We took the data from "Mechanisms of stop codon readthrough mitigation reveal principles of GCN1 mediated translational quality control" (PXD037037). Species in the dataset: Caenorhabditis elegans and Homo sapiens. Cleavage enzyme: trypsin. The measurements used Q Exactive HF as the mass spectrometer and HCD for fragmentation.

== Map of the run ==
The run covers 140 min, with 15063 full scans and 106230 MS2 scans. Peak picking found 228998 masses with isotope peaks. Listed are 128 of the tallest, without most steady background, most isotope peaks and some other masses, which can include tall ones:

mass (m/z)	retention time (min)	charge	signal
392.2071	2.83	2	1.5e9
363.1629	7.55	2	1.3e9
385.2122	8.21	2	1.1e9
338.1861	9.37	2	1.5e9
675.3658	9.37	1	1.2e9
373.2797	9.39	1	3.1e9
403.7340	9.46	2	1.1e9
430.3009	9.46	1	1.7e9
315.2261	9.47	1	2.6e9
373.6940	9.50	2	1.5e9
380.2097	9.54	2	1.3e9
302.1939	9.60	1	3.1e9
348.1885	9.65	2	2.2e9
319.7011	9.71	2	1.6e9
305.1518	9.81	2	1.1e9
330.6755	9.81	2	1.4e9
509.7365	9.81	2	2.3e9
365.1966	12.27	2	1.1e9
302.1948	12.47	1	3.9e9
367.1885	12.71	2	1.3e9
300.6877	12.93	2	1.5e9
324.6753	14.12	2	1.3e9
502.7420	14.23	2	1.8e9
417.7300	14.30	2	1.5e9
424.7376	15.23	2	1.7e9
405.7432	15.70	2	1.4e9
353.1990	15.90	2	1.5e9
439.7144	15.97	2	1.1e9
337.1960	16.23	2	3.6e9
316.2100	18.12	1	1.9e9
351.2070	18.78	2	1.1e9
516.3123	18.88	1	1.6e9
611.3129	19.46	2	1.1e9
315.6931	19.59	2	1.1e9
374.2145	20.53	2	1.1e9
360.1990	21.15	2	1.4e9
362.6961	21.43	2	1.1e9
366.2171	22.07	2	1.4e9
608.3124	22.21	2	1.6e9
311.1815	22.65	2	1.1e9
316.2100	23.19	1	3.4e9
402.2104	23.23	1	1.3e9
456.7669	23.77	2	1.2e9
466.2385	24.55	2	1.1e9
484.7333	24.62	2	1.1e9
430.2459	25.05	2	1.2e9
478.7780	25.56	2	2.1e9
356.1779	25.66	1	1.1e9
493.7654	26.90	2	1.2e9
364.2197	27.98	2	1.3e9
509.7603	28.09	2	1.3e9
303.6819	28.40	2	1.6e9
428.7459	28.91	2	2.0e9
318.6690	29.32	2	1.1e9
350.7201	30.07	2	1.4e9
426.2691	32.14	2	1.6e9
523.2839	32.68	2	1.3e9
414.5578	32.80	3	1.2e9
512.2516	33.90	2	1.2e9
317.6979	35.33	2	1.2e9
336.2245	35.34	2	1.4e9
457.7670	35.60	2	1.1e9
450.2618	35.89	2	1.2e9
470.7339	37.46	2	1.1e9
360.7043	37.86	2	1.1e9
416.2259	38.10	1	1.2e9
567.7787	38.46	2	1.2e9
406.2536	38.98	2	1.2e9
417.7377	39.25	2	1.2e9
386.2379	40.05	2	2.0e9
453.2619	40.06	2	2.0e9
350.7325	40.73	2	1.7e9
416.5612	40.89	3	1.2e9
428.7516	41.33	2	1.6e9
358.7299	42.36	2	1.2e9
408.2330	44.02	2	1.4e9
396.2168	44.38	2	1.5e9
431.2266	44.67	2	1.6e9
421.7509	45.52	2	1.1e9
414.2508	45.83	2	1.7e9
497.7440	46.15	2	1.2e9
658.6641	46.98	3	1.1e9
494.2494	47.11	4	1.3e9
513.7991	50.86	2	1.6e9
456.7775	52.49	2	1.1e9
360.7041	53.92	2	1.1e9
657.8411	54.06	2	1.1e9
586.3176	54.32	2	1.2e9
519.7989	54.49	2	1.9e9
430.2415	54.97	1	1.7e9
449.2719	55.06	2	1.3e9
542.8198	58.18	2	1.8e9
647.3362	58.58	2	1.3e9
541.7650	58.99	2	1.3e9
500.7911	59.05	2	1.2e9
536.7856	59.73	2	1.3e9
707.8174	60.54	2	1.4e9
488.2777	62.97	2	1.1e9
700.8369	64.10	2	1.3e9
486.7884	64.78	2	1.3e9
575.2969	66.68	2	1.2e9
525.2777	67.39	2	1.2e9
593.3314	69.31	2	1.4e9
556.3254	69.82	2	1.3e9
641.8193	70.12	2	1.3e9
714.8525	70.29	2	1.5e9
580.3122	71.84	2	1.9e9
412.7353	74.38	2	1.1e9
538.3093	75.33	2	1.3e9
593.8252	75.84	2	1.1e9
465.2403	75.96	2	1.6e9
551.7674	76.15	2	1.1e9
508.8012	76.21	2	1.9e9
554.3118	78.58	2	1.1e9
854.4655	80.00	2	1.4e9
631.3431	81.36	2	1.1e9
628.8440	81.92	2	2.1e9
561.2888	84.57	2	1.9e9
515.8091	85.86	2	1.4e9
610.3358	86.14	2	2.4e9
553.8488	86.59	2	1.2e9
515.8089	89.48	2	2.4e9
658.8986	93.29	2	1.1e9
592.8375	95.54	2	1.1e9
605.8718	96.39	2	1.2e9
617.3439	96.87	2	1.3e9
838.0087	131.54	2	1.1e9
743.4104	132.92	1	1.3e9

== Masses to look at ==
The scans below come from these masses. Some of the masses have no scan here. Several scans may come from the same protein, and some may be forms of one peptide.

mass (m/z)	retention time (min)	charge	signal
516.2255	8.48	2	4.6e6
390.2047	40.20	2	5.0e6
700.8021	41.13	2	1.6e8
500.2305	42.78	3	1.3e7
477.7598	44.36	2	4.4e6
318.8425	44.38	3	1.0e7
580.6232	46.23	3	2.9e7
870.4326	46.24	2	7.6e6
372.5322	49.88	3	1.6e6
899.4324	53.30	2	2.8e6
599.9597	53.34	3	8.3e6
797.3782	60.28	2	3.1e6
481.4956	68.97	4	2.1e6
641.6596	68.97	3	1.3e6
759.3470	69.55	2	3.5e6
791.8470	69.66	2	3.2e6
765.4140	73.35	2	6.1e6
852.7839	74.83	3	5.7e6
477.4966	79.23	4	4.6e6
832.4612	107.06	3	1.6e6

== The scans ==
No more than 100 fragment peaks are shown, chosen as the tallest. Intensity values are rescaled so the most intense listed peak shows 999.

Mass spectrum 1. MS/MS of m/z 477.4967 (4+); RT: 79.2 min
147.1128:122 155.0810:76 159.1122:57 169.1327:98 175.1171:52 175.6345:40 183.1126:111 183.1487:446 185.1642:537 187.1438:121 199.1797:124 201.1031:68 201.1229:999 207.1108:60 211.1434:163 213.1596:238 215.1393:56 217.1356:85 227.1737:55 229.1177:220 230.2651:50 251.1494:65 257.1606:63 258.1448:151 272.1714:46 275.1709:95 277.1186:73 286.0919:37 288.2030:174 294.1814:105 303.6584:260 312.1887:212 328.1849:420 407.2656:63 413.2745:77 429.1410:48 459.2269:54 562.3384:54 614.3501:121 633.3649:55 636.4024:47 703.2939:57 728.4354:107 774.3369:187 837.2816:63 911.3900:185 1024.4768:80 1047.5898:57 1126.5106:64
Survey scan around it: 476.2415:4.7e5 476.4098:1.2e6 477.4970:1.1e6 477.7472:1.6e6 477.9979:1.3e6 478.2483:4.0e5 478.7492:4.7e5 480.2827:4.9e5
Proposed sequence: VLDIMPLTLHAC(+57.02)MHQK
Confidence in the match: 99%
Peak identities: 147.1128 [y1], 185.1642 [a2], 213.1596 [b2], 257.1606 [y2-H2O], 258.1448 [y2-NH3], 275.1709 [y2], 294.1814 [internal-PLT-H2O], 312.1887 [internal-PLT], 328.1849 [b3], 703.2939 [y5], 774.3369 [y6], 911.3900 [y7], 1024.4768 [y8]

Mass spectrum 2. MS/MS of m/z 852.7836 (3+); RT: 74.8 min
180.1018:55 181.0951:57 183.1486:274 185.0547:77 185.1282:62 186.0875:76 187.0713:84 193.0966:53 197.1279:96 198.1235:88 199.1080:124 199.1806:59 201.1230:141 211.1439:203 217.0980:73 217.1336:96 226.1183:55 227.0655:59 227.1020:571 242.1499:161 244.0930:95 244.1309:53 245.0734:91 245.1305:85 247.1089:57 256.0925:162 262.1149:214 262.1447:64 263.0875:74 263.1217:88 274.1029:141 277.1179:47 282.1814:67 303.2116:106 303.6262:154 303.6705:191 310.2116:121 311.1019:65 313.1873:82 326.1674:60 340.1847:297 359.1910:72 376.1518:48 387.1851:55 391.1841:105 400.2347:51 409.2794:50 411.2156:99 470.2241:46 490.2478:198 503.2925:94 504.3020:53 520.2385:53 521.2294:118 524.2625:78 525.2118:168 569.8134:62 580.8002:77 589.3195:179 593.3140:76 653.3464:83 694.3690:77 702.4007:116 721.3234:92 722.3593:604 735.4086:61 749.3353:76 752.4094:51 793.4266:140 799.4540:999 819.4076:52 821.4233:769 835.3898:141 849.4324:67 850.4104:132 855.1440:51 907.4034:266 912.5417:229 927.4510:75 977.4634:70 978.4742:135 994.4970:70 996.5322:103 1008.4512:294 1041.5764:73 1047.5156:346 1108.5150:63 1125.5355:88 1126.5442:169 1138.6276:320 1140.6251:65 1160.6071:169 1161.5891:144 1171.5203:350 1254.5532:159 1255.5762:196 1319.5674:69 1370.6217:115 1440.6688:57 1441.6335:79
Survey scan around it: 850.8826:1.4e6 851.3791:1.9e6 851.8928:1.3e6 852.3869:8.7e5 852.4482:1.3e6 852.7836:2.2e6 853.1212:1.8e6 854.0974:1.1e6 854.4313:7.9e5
Proposed sequence: GAADVEKVEEKSAIDLTPIVVEDK via the M+1 peak
Confidence in the match: 65%
Close rivals: anything else 35%
Peak identities: 244.1309 [y2-H2O], 262.1447 [y2], 391.1841 [y3], 400.2347 [y7 2+], 490.2478 [y4], 589.3195 [y5], 702.4007 [y6], 799.4540 [y7], 819.4076 [b16-H2O 2+]

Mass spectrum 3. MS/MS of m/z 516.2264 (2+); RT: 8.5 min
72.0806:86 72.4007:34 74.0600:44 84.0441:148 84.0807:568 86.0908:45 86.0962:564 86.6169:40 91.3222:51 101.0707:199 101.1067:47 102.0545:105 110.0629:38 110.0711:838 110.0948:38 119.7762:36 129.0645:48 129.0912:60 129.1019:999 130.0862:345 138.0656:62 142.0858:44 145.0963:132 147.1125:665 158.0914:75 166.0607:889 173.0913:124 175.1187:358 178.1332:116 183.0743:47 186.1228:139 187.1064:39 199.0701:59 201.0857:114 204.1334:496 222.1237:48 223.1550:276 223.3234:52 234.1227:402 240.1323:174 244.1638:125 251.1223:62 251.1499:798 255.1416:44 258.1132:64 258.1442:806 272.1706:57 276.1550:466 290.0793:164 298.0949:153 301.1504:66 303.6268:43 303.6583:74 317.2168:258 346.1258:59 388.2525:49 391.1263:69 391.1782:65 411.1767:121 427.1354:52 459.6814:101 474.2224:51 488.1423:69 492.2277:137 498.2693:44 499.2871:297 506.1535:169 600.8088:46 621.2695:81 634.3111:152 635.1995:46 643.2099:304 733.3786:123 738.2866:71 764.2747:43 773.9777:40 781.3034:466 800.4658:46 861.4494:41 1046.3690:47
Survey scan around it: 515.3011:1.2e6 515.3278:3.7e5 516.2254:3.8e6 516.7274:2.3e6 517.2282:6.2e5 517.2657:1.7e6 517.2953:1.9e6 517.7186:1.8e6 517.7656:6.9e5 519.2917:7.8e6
Proposed sequence: IHC(+57.02)ETDEK
Confidence in the match: 99%
Peak identities: 74.0600 [imm. T], 84.0441 [imm. E-H2O], 84.0807 [imm. K-NH3], 86.0962 [imm. L/I], 101.1067 [imm. K], 102.0545 [imm. E], 110.0711 [imm. H], 129.1019 [y1-H2O], 130.0862 [y1-NH3], 147.1125 [y1], 223.1550 [a2], 251.1499 [b2], 258.1442 [y2-H2O], 276.1550 [y2], 290.0793 [internal-C(+57.02)E], 298.0949 [internal-HC(+57.02)], 346.1258 [internal-ETD], 391.1263 [internal-C(+57.02)ET], 391.1782 [y3], 411.1767 [b3], 427.1354 [internal-HC(+57.02)E], 459.6814 [y7 2+], 474.2224 [y4-H2O], 492.2277 [y4], 506.1535 [internal-C(+57.02)ETD], 621.2695 [y5], 738.2866 [b6-H2O], 764.2747 [y6-NH3], 781.3034 [y6]

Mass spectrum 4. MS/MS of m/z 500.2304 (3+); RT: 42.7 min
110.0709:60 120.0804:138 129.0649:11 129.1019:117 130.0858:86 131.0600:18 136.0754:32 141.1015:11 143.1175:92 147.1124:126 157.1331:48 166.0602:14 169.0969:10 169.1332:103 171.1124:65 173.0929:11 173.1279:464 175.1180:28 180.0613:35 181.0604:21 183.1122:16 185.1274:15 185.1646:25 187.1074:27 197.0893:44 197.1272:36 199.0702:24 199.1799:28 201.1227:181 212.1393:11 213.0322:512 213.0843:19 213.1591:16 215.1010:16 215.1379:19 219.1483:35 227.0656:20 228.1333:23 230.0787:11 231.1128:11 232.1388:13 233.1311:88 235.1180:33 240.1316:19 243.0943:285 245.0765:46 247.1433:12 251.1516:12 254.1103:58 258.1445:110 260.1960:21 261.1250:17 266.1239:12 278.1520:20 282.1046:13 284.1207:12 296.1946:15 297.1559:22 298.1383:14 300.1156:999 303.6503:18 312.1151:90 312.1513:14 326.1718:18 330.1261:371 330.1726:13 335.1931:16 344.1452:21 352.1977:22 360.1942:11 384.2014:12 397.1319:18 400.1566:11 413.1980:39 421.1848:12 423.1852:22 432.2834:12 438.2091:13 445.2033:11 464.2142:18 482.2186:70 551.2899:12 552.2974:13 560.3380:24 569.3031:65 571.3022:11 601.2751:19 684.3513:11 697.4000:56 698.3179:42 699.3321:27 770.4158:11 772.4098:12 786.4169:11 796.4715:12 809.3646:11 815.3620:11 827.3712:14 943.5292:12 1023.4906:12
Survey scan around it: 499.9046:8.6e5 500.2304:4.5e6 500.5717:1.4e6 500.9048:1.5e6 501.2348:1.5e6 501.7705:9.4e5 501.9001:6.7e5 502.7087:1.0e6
Proposed sequence: none found

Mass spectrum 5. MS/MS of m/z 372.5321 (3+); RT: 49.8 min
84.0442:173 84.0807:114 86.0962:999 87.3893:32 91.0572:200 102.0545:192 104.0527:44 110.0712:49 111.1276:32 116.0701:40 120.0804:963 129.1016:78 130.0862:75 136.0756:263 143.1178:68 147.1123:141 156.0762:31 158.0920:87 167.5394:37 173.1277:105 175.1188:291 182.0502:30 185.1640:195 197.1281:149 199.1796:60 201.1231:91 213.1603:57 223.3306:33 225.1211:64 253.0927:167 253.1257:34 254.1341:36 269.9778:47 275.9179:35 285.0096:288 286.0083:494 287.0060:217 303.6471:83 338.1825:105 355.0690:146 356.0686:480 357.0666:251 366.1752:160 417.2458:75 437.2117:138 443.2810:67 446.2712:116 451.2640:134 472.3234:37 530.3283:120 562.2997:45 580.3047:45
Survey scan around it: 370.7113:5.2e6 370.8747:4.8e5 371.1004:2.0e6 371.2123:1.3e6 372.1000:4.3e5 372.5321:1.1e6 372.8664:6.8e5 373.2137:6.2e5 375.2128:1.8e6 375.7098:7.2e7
Proposed sequence: DHIAVELYR
Confidence in the match: 99%
Peak identities: 84.0442 [imm. E-H2O], 86.0962 [imm. L/I], 102.0545 [imm. E], 110.0712 [imm. H], 136.0756 [imm. Y], 158.0920 [y1-NH3], 175.1188 [y1], 253.0927 [b2], 338.1825 [y2], 366.1752 [b3], 437.2117 [b4], 451.2640 [y3], 562.2997 [y4-H2O], 580.3047 [y4]

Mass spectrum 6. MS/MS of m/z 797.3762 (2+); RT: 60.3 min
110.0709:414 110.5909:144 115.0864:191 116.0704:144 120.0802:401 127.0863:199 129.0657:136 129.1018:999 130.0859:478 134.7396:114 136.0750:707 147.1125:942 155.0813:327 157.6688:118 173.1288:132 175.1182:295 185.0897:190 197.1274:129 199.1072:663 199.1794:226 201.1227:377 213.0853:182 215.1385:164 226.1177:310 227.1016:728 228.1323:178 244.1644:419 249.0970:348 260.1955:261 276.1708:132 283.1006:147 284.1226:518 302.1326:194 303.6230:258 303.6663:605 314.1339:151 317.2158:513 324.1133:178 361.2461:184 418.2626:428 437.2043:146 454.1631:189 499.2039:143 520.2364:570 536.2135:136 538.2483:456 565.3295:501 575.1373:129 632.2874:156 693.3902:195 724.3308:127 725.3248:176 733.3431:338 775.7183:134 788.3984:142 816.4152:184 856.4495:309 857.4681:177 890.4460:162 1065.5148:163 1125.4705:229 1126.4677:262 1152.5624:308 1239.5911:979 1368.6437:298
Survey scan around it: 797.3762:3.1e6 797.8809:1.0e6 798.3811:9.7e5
Proposed sequence: AGPESD(-18.01)AQYQFTGIK
Confidence in the match: 85%
Close rivals: anything else 15%
Peak identities: 120.0802 [imm. F], 129.0657 [b2], 129.1018 [y1-H2O], 130.0859 [y1-NH3], 136.0750 [imm. Y], 147.1125 [y1], 226.1177 [b3], 260.1955 [y2], 284.1226 [internal-GPE], 314.1339 [internal-PES], 317.2158 [y3], 418.2626 [y4], 565.3295 [y5], 693.3902 [y6], 724.3308 [y13-H2O 2+], 733.3431 [y13 2+], 856.4495 [y7], 1152.5624 [y10], 1239.5911 [y11], 1368.6437 [y12]

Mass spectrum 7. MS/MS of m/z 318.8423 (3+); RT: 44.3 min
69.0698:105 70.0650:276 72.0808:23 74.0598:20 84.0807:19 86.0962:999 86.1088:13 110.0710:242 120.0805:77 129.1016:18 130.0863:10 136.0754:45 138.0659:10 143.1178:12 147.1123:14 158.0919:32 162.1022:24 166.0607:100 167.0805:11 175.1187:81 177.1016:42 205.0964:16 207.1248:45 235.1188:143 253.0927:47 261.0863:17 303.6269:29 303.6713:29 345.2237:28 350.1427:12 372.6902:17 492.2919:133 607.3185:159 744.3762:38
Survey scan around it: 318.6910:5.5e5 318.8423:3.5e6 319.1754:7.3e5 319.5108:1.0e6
Proposed sequence: IPHDFGLR
Confidence in the match: 99%
Peak identities: 70.0650 [imm. P], 86.0962 [imm. L/I], 110.0710 [imm. H], 120.0805 [imm. F], 158.0919 [y1-NH3], 175.1187 [y1], 177.1016 [internal-FG-CO], 205.0964 [internal-FG], 207.1248 [internal-PH-CO], 235.1188 [internal-PH], 253.0927 [internal-HD], 345.2237 [y3], 350.1427 [internal-PHD], 372.6902 [y6 2+], 492.2919 [y4], 607.3185 [y5], 744.3762 [y6]

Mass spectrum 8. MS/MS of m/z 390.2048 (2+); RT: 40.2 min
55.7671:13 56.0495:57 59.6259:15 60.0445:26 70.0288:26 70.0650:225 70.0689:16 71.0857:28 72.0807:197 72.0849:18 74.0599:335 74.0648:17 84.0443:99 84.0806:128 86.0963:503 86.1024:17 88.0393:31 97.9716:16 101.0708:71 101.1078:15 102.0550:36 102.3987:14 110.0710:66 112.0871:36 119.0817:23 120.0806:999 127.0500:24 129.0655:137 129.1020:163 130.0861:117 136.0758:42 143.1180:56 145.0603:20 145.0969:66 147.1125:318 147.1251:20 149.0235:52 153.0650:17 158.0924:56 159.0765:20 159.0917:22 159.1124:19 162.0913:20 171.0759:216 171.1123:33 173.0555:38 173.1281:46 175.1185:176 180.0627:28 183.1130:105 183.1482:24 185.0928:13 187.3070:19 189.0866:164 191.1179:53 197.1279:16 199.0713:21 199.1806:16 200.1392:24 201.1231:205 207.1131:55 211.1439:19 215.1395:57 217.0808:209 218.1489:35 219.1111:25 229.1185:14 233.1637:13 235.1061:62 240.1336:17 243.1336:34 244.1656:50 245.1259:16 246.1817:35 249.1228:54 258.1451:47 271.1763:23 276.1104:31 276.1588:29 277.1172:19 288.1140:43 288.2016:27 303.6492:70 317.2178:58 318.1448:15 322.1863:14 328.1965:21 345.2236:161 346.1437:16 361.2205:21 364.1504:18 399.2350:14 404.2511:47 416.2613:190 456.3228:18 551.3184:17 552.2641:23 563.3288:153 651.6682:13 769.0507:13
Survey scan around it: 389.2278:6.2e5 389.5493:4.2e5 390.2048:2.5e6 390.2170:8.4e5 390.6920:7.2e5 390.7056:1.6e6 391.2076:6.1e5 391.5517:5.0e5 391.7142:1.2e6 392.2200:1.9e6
Proposed sequence: TDFAGLR
Confidence in the match: 99%
Peak identities: 74.0599 [a1], 86.0963 [imm. L/I], 88.0393 [imm. D], 101.0708 [internal-AG-CO], 112.0871 [imm. R-NH3], 120.0806 [imm. F], 129.0655 [internal-AG], 143.1180 [internal-GL-CO], 158.0924 [y1-NH3], 171.1123 [internal-GL], 175.1185 [y1], 189.0866 [a2], 191.1179 [internal-FA-CO], 199.0713 [b2-H2O], 217.0808 [b2], 219.1111 [internal-FA], 271.1763 [y2-NH3], 288.2016 [y2], 328.1965 [y3-NH3], 345.2236 [y3], 346.1437 [b3-H2O], 364.1504 [b3], 399.2350 [y4-NH3], 416.2613 [y4], 563.3288 [y5]

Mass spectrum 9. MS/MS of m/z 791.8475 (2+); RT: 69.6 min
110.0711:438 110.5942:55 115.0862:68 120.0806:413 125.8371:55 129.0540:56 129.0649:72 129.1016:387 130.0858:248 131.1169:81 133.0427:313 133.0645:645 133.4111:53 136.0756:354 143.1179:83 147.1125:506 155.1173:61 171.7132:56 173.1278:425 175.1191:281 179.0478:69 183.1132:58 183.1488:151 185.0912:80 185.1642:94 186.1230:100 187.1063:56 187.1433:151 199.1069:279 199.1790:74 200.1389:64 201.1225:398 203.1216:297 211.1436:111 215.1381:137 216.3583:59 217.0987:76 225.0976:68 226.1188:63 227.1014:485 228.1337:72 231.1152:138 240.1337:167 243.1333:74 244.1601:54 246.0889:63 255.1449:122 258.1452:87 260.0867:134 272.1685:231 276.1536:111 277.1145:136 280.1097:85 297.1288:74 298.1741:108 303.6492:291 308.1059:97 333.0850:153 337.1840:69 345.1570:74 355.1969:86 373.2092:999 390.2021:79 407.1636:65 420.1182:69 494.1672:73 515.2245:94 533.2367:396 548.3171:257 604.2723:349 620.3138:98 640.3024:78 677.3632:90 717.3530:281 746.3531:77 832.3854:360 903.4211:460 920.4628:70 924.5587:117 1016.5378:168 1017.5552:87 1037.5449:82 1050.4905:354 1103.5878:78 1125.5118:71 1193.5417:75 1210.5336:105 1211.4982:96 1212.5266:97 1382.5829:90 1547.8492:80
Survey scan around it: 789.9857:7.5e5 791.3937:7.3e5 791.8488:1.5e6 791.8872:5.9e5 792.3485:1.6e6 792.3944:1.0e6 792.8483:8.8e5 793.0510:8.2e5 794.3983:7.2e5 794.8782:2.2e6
Proposed sequence: LSGDC(+57.02)FADLAC(+57.02)PEK
Confidence in the match: 99%
Peak identities: 120.0806 [imm. F], 129.1016 [y1-H2O], 130.0858 [y1-NH3], 133.0427 [imm. C(cam)], 147.1125 [y1], 173.1278 [a2], 183.1132 [b2-H2O], 201.1225 [b2], 240.1337 [b3-H2O], 258.1452 [b3], 260.0867 [internal-SGD], 276.1536 [y2], 333.0850 [internal-GDC(+57.02)], 345.1570 [internal-LAC(+57.02)], 355.1969 [y3-H2O], 373.2092 [y3], 420.1182 [internal-SGDC(+57.02)], 494.1672 [internal-DC(+57.02)FA], 515.2245 [y4-H2O], 533.2367 [y4], 604.2723 [y5], 717.3530 [y6], 832.3854 [y7], 903.4211 [y8], 1050.4905 [y9], 1210.5336 [y10], 1382.5829 [y12]

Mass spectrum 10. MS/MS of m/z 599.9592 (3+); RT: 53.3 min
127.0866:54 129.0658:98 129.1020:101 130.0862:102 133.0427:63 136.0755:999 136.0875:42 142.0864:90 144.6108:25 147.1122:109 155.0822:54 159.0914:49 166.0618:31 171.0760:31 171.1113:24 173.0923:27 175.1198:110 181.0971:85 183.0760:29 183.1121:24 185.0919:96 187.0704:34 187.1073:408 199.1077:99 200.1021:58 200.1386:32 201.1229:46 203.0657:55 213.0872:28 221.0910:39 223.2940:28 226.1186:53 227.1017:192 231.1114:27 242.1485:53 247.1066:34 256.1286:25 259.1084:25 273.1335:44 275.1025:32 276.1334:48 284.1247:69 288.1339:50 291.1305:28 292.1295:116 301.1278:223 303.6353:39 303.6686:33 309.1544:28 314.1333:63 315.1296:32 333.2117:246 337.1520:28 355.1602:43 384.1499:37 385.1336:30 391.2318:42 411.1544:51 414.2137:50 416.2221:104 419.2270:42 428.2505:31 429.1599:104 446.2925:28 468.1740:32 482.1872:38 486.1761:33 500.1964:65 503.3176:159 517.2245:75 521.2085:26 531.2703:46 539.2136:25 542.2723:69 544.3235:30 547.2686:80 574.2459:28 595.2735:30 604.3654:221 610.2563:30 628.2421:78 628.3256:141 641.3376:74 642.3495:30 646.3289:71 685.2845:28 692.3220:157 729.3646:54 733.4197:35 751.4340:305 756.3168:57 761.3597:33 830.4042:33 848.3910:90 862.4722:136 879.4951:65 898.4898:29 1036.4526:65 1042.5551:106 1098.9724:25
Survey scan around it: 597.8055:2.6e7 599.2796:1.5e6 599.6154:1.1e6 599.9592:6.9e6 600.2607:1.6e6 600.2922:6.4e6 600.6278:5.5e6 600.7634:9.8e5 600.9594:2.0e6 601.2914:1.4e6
Compared with scan 6, the neutral mass is about 204.12 Da heavier. Shared peaks include scan 6's b2, b3 and y1.
Proposed sequence: AGPESDAQYQFTGIK(+58.01)K
Confidence in the match: 75%
Close rivals: anything else 25%
Peak identities: 129.0658 [b2], 129.1020 [y1-H2O], 130.0862 [y1-NH3], 136.0755 [imm. Y], 147.1122 [y1], 226.1186 [b3], 284.1247 [internal-GPE], 314.1333 [internal-PES], 315.1296 [internal-DAQ], 333.2117 [y2], 337.1520 [b4-H2O], 355.1602 [b4], 419.2270 [internal-FTGI], 429.1599 [internal-PESD], 446.2925 [y3], 500.1964 [internal-PESDA], 503.3176 [y4], 539.2136 [b6-H2O], 604.3654 [y5], 733.4197 [y6-H2O], 751.4340 [y6], 756.3168 [b8], 862.4722 [y7-NH3], 879.4951 [y7], 1042.5551 [y8]

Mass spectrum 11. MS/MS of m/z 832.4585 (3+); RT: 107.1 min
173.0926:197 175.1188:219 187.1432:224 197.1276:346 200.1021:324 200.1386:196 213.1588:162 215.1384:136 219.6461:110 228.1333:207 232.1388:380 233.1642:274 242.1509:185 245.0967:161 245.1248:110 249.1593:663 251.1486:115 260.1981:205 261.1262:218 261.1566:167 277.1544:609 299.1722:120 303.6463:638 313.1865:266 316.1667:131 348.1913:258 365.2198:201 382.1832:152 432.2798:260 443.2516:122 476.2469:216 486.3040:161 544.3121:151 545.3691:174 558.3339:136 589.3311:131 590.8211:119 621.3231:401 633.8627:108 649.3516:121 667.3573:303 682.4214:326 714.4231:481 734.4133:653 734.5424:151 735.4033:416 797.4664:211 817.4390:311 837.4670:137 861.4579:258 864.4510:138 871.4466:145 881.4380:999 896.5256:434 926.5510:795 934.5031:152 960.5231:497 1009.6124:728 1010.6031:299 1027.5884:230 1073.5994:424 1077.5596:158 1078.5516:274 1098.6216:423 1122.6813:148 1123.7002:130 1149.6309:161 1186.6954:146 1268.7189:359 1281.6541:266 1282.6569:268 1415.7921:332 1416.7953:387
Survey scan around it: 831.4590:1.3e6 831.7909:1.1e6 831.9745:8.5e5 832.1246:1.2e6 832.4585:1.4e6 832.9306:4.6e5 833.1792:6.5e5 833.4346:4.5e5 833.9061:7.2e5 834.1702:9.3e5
Proposed sequence: unidentified
Some peaks fit a peptide that may have been co-isolated: KYETVIM(+15.99)PVFGIATPFHIATIK (3+), giving 260.1981 [y2], 432.2798 [y4], 545.3691 [y5], 621.3231 [b5], 682.4214 [y6], 734.4133 [b6], 881.4380 [b7], 926.5510 [y8], 1027.5884 [y9], 1077.5596 [b9], 1281.6541 [b11]

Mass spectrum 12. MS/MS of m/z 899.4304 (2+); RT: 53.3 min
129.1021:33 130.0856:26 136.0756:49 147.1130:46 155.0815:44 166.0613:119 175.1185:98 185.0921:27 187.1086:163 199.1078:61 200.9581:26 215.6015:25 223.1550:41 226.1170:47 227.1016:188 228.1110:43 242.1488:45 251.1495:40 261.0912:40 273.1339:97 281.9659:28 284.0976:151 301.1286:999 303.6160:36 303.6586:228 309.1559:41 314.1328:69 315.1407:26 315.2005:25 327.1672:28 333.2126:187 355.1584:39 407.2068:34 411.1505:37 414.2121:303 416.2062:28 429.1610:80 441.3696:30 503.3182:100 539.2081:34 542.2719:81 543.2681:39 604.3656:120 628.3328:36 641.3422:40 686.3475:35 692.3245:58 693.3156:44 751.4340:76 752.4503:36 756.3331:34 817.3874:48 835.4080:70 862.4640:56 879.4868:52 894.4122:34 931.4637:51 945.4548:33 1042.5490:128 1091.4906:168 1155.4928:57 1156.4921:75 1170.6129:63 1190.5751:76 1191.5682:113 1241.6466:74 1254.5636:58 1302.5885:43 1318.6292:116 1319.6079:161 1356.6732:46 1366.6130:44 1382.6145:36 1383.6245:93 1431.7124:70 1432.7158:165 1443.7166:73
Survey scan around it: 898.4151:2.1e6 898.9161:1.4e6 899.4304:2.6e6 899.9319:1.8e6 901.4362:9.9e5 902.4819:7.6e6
Relative to scan 6, this peptide measures about 204.11 Da heavier. Recurring here: scan 6's b3 and y1. Moved by the same mass, divided by the ion's charge: that scan's y10 to 1356.6732 (y11 here), y11 to 1443.7166 (y12 here), y13 2+ to 835.4080 (y14 2+ here).
Proposed sequence: AGPESDAQYQFTGIK(+58.01)K
Confidence in the match: 75%
Close rivals: anything else 25%
Peak identities: 129.1021 [y1-H2O], 130.0856 [y1-NH3], 136.0756 [imm. Y], 147.1130 [y1], 226.1170 [b3], 314.1328 [internal-PES], 315.2005 [y2-H2O], 327.1672 [a4], 333.2126 [y2], 355.1584 [b4], 429.1610 [internal-PESD], 503.3182 [y4], 539.2081 [b6-H2O], 604.3656 [y5], 751.4340 [y6], 817.3874 [b15-H2O 2+], 835.4080 [y14 2+], 862.4640 [y7-NH3], 879.4868 [y7], 1042.5490 [y8], 1170.6129 [y9], 1241.6466 [y10], 1356.6732 [y11], 1443.7166 [y12]

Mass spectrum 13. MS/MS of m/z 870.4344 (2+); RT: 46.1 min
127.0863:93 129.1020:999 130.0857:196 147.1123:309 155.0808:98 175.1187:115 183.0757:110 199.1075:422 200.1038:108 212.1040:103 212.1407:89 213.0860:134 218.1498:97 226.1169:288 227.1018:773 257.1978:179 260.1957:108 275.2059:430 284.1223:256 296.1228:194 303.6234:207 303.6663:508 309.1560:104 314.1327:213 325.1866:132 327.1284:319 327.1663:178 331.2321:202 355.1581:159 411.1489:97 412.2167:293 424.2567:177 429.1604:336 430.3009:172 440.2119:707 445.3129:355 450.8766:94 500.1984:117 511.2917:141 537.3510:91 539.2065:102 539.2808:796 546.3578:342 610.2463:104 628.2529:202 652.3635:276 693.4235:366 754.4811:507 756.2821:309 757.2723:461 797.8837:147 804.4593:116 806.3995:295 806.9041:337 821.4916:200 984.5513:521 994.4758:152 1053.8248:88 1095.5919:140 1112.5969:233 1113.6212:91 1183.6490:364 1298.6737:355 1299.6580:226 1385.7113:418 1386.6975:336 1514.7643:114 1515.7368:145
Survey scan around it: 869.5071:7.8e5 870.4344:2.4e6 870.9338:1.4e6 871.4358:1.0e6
Against scan 6, the neutral mass is about 146.12 Da heavier. Recurring here: that scan's b3 and y1. Moved by the same mass, divided by the ion's charge: that scan's y10 to 1298.6737 (y11 here), y11 to 1385.7113 (y12 here), y12 to 1514.7643 (y13 here), y13 2+ to 806.3995 (y14 2+ here).
Proposed sequence: AGPESDAQYQFTGIKK
Confidence in the match: 99%
Peak identities: 129.1020 [y1-H2O], 130.0857 [y1-NH3], 147.1123 [y1], 226.1169 [b3], 257.1978 [y2-H2O], 275.2059 [y2], 284.1223 [internal-GPE], 296.1228 [internal-PES-H2O], 314.1327 [internal-PES], 327.1663 [a4], 355.1581 [b4], 429.1604 [internal-PESD], 445.3129 [y4], 500.1984 [internal-PESDA], 539.2065 [b6-H2O], 546.3578 [y5], 610.2463 [b7-H2O], 628.2529 [b7], 693.4235 [y6], 797.8837 [y14-NH3 2+], 804.4593 [y7-NH3], 806.3995 [y14 2+], 806.9041 [y14 2+ isotope], 821.4916 [y7], 984.5513 [y8], 1095.5919 [y9-NH3], 1112.5969 [y9], 1183.6490 [y10], 1298.6737 [y11], 1385.7113 [y12], 1514.7643 [y13]

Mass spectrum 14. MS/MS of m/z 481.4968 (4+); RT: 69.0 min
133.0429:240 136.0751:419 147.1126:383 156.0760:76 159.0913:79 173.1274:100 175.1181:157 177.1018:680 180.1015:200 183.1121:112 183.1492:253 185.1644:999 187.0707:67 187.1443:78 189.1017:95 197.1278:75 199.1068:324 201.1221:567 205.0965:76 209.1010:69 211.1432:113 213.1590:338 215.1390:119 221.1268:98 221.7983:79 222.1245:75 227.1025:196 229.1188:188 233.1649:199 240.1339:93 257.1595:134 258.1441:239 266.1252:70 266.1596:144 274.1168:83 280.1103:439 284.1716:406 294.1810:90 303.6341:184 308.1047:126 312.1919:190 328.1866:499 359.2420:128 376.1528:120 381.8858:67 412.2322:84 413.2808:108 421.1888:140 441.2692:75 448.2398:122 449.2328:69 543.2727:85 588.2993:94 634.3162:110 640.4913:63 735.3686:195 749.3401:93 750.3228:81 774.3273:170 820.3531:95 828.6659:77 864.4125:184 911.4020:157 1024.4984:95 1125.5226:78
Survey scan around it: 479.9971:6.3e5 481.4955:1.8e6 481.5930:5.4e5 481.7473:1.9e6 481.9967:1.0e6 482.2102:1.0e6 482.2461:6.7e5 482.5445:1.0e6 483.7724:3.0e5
Against scan 1, the neutral mass is about 16.00 Da heavier. The peaks in common include scan 1's b2, b3, y1, y6, y7 and y8.
Proposed sequence: VLDIM(+15.99)PLTLHAC(+57.02)MHQK
Confidence in the match: 99%
Peak identities: 133.0429 [imm. C(cam)], 147.1126 [y1], 185.1644 [a2], 213.1590 [b2], 257.1595 [y2-H2O], 258.1441 [y2-NH3], 294.1810 [internal-PLT-H2O], 312.1919 [internal-PLT], 328.1866 [b3], 376.1528 [internal-DIM(+15.99)], 412.2322 [y3], 441.2692 [b4], 543.2727 [y4], 588.2993 [b5], 774.3273 [y6], 911.4020 [y7], 1024.4984 [y8], 1125.5226 [y9]

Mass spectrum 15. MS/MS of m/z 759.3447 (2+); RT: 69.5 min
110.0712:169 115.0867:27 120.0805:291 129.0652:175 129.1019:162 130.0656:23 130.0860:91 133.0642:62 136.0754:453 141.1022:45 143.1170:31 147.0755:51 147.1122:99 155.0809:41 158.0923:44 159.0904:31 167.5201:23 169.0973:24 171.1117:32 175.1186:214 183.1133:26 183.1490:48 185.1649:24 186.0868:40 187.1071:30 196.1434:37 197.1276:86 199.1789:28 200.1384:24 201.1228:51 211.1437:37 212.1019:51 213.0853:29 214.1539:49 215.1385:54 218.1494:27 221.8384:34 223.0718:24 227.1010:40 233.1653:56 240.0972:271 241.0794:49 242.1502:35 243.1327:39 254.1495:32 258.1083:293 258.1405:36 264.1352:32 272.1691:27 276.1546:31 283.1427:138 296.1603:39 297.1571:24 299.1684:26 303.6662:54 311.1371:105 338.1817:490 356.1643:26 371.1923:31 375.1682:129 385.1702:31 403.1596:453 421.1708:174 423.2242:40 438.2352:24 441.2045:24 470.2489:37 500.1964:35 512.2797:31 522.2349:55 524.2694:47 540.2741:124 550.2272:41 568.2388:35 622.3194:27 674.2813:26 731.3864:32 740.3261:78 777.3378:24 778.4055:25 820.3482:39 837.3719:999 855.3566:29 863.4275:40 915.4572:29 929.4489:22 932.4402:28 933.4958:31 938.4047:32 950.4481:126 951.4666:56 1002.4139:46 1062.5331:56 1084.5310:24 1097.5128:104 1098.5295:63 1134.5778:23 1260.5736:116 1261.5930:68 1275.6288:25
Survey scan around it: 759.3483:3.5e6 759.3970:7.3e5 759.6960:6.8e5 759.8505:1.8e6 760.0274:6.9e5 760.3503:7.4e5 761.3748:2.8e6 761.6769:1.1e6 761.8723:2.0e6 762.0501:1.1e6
Proposed sequence: EQYFIPGTEDYR
Confidence in the match: 99%
Peak identities: 120.0805 [imm. F], 136.0754 [imm. Y], 155.0809 [internal-PG], 158.0923 [y1-NH3], 175.1186 [y1], 183.1490 [internal-IP-CO], 211.1437 [internal-IP], 240.0972 [b2-H2O], 241.0794 [b2-NH3], 258.1083 [b2], 283.1427 [internal-YF-CO], 311.1371 [internal-YF], 338.1817 [y2], 385.1702 [internal-PGTE], 403.1596 [b3-H2O], 421.1708 [b3], 500.1964 [internal-PGTED], 550.2272 [b4-H2O], 568.2388 [b4], 740.3261 [y6], 820.3482 [y7-NH3], 837.3719 [y7], 932.4402 [y8-H2O], 950.4481 [y8]
Likely co-fragmented peptide: TTTHVPPELGQIM(+15.99)DSETFEK (3+), giving 147.1122 [y1], 276.1546 [y2], 423.2242 [y3], 524.2694 [y4], 540.2741 [b5], 863.4275 [b8]

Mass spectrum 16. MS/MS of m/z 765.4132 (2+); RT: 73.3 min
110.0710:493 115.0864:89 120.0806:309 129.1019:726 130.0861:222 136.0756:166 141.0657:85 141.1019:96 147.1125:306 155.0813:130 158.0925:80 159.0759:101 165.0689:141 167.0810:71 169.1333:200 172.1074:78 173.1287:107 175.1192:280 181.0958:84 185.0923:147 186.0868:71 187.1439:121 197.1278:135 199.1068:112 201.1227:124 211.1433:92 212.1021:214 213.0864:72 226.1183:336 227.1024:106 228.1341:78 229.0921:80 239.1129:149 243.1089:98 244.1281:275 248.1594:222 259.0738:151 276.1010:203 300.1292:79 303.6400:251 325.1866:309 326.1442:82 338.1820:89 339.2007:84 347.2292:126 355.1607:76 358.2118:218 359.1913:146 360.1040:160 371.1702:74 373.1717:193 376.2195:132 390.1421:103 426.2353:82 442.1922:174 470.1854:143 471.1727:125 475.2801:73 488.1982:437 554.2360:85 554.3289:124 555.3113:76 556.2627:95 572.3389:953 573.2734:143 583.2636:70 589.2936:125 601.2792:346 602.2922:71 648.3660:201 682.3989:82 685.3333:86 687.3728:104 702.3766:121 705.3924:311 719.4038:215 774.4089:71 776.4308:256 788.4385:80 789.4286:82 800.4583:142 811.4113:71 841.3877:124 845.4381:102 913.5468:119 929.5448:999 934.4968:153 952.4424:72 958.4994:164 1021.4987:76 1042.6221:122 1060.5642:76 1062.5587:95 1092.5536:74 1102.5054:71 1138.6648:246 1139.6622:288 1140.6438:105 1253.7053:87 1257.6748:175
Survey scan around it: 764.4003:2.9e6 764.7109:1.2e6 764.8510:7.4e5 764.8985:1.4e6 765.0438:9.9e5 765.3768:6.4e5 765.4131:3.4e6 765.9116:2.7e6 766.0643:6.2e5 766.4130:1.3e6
Proposed sequence: KDEDIPLFPVQTK
Confidence in the match: 99%
Peak identities: 120.0806 [imm. F], 129.1019 [y1-H2O], 130.0861 [y1-NH3], 147.1125 [y1], 169.1333 [internal-PV-CO], 197.1278 [internal-PV], 211.1433 [internal-IP], 226.1183 [b2-H2O], 227.1024 [b2-NH3], 228.1341 [internal-VQ], 244.1281 [b2], 248.1594 [y2], 325.1866 [internal-PVQ], 355.1607 [b3-H2O], 358.2118 [y3-H2O], 359.1913 [y3-NH3], 360.1040 [internal-DED], 373.1717 [b3], 376.2195 [y3], 426.2353 [internal-PVQT], 470.1854 [b4-H2O], 471.1727 [b4-NH3], 475.2801 [y4], 488.1982 [b4], 554.3289 [y5-H2O], 555.3113 [y5-NH3], 572.3389 [y5], 583.2636 [b5-H2O], 601.2792 [b5], 702.3766 [y6-NH3], 719.4038 [y6], 811.4113 [b7], 929.5448 [y8], 958.4994 [b8], 1042.6221 [y9], 1139.6622 [y10-H2O], 1140.6438 [y10-NH3]
Likely co-fragmented peptide: M(+15.99)QNPQILAALQER (2+), giving 175.1192 [y1], 276.1010 [b2], 390.1421 [b3], 687.3728 [y6], 800.4583 [y7], 913.5468 [y8]

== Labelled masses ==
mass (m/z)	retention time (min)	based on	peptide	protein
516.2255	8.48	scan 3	IHC(+57.02)ETDEK	DDX24
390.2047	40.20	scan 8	TDFAGLR	SLIT2
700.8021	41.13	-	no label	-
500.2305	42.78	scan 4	no label	-
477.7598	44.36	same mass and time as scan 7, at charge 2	IPHDFGLR	PARP2
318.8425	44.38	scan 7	IPHDFGLR	PARP2
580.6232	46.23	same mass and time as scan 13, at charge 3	AGPESDAQYQFTGIKK	ATP5MK
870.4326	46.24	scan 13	AGPESDAQYQFTGIKK	ATP5MK
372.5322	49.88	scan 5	DHIAVELYR	SLIT2
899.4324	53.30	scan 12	AGPESDAQYQFTGIK(+58.01)K (uncertain)	ATP5MK, if the peptide is right
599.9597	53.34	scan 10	AGPESDAQYQFTGIK(+58.01)K (uncertain)	ATP5MK, if the peptide is right
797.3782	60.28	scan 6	AGPESD(-18.01)AQYQFTGIK	ATP5MK
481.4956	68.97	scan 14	VLDIM(+15.99)PLTLHAC(+57.02)MHQK	DDX24
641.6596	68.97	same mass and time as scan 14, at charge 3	VLDIM(+15.99)PLTLHAC(+57.02)MHQK	DDX24
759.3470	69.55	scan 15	EQYFIPGTEDYR	SLIT2
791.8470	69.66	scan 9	LSGDC(+57.02)FADLAC(+57.02)PEK	SLIT2
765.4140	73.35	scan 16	KDEDIPLFPVQTK	DDX24
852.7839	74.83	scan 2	GAADVEKVEEKSAIDLTPIVVEDK via the M+1 peak (uncertain)	CHD4, if the peptide is right
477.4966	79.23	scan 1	VLDIMPLTLHAC(+57.02)MHQK	DDX24
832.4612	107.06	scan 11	no label	-

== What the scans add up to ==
- Scans 1, 3, 14 and 16: 3 peptides of ATP-dependent RNA helicase DDX24 (DDX24, Q9GZR7, Homo sapiens). These scans cover residues 568-575, 609-624 and 708-720 of its 859 residues.
- Scans 5, 8, 9 and 15: 4 peptides of Slit homolog 2 protein (SLIT2, O94813, Homo sapiens). These scans cover residues 73-79, 482-493, 496-509 and 1204-1212 of its 1529 residues.
- Scans 6 and 13: 2 peptides of ATP synthase F(0) complex subunit k, mitochondrial (ATP5MK, Q96IX5, Homo sapiens). These scans cover residues 2-17 of its 58 residues. Scans 10 and 12 may belong here too.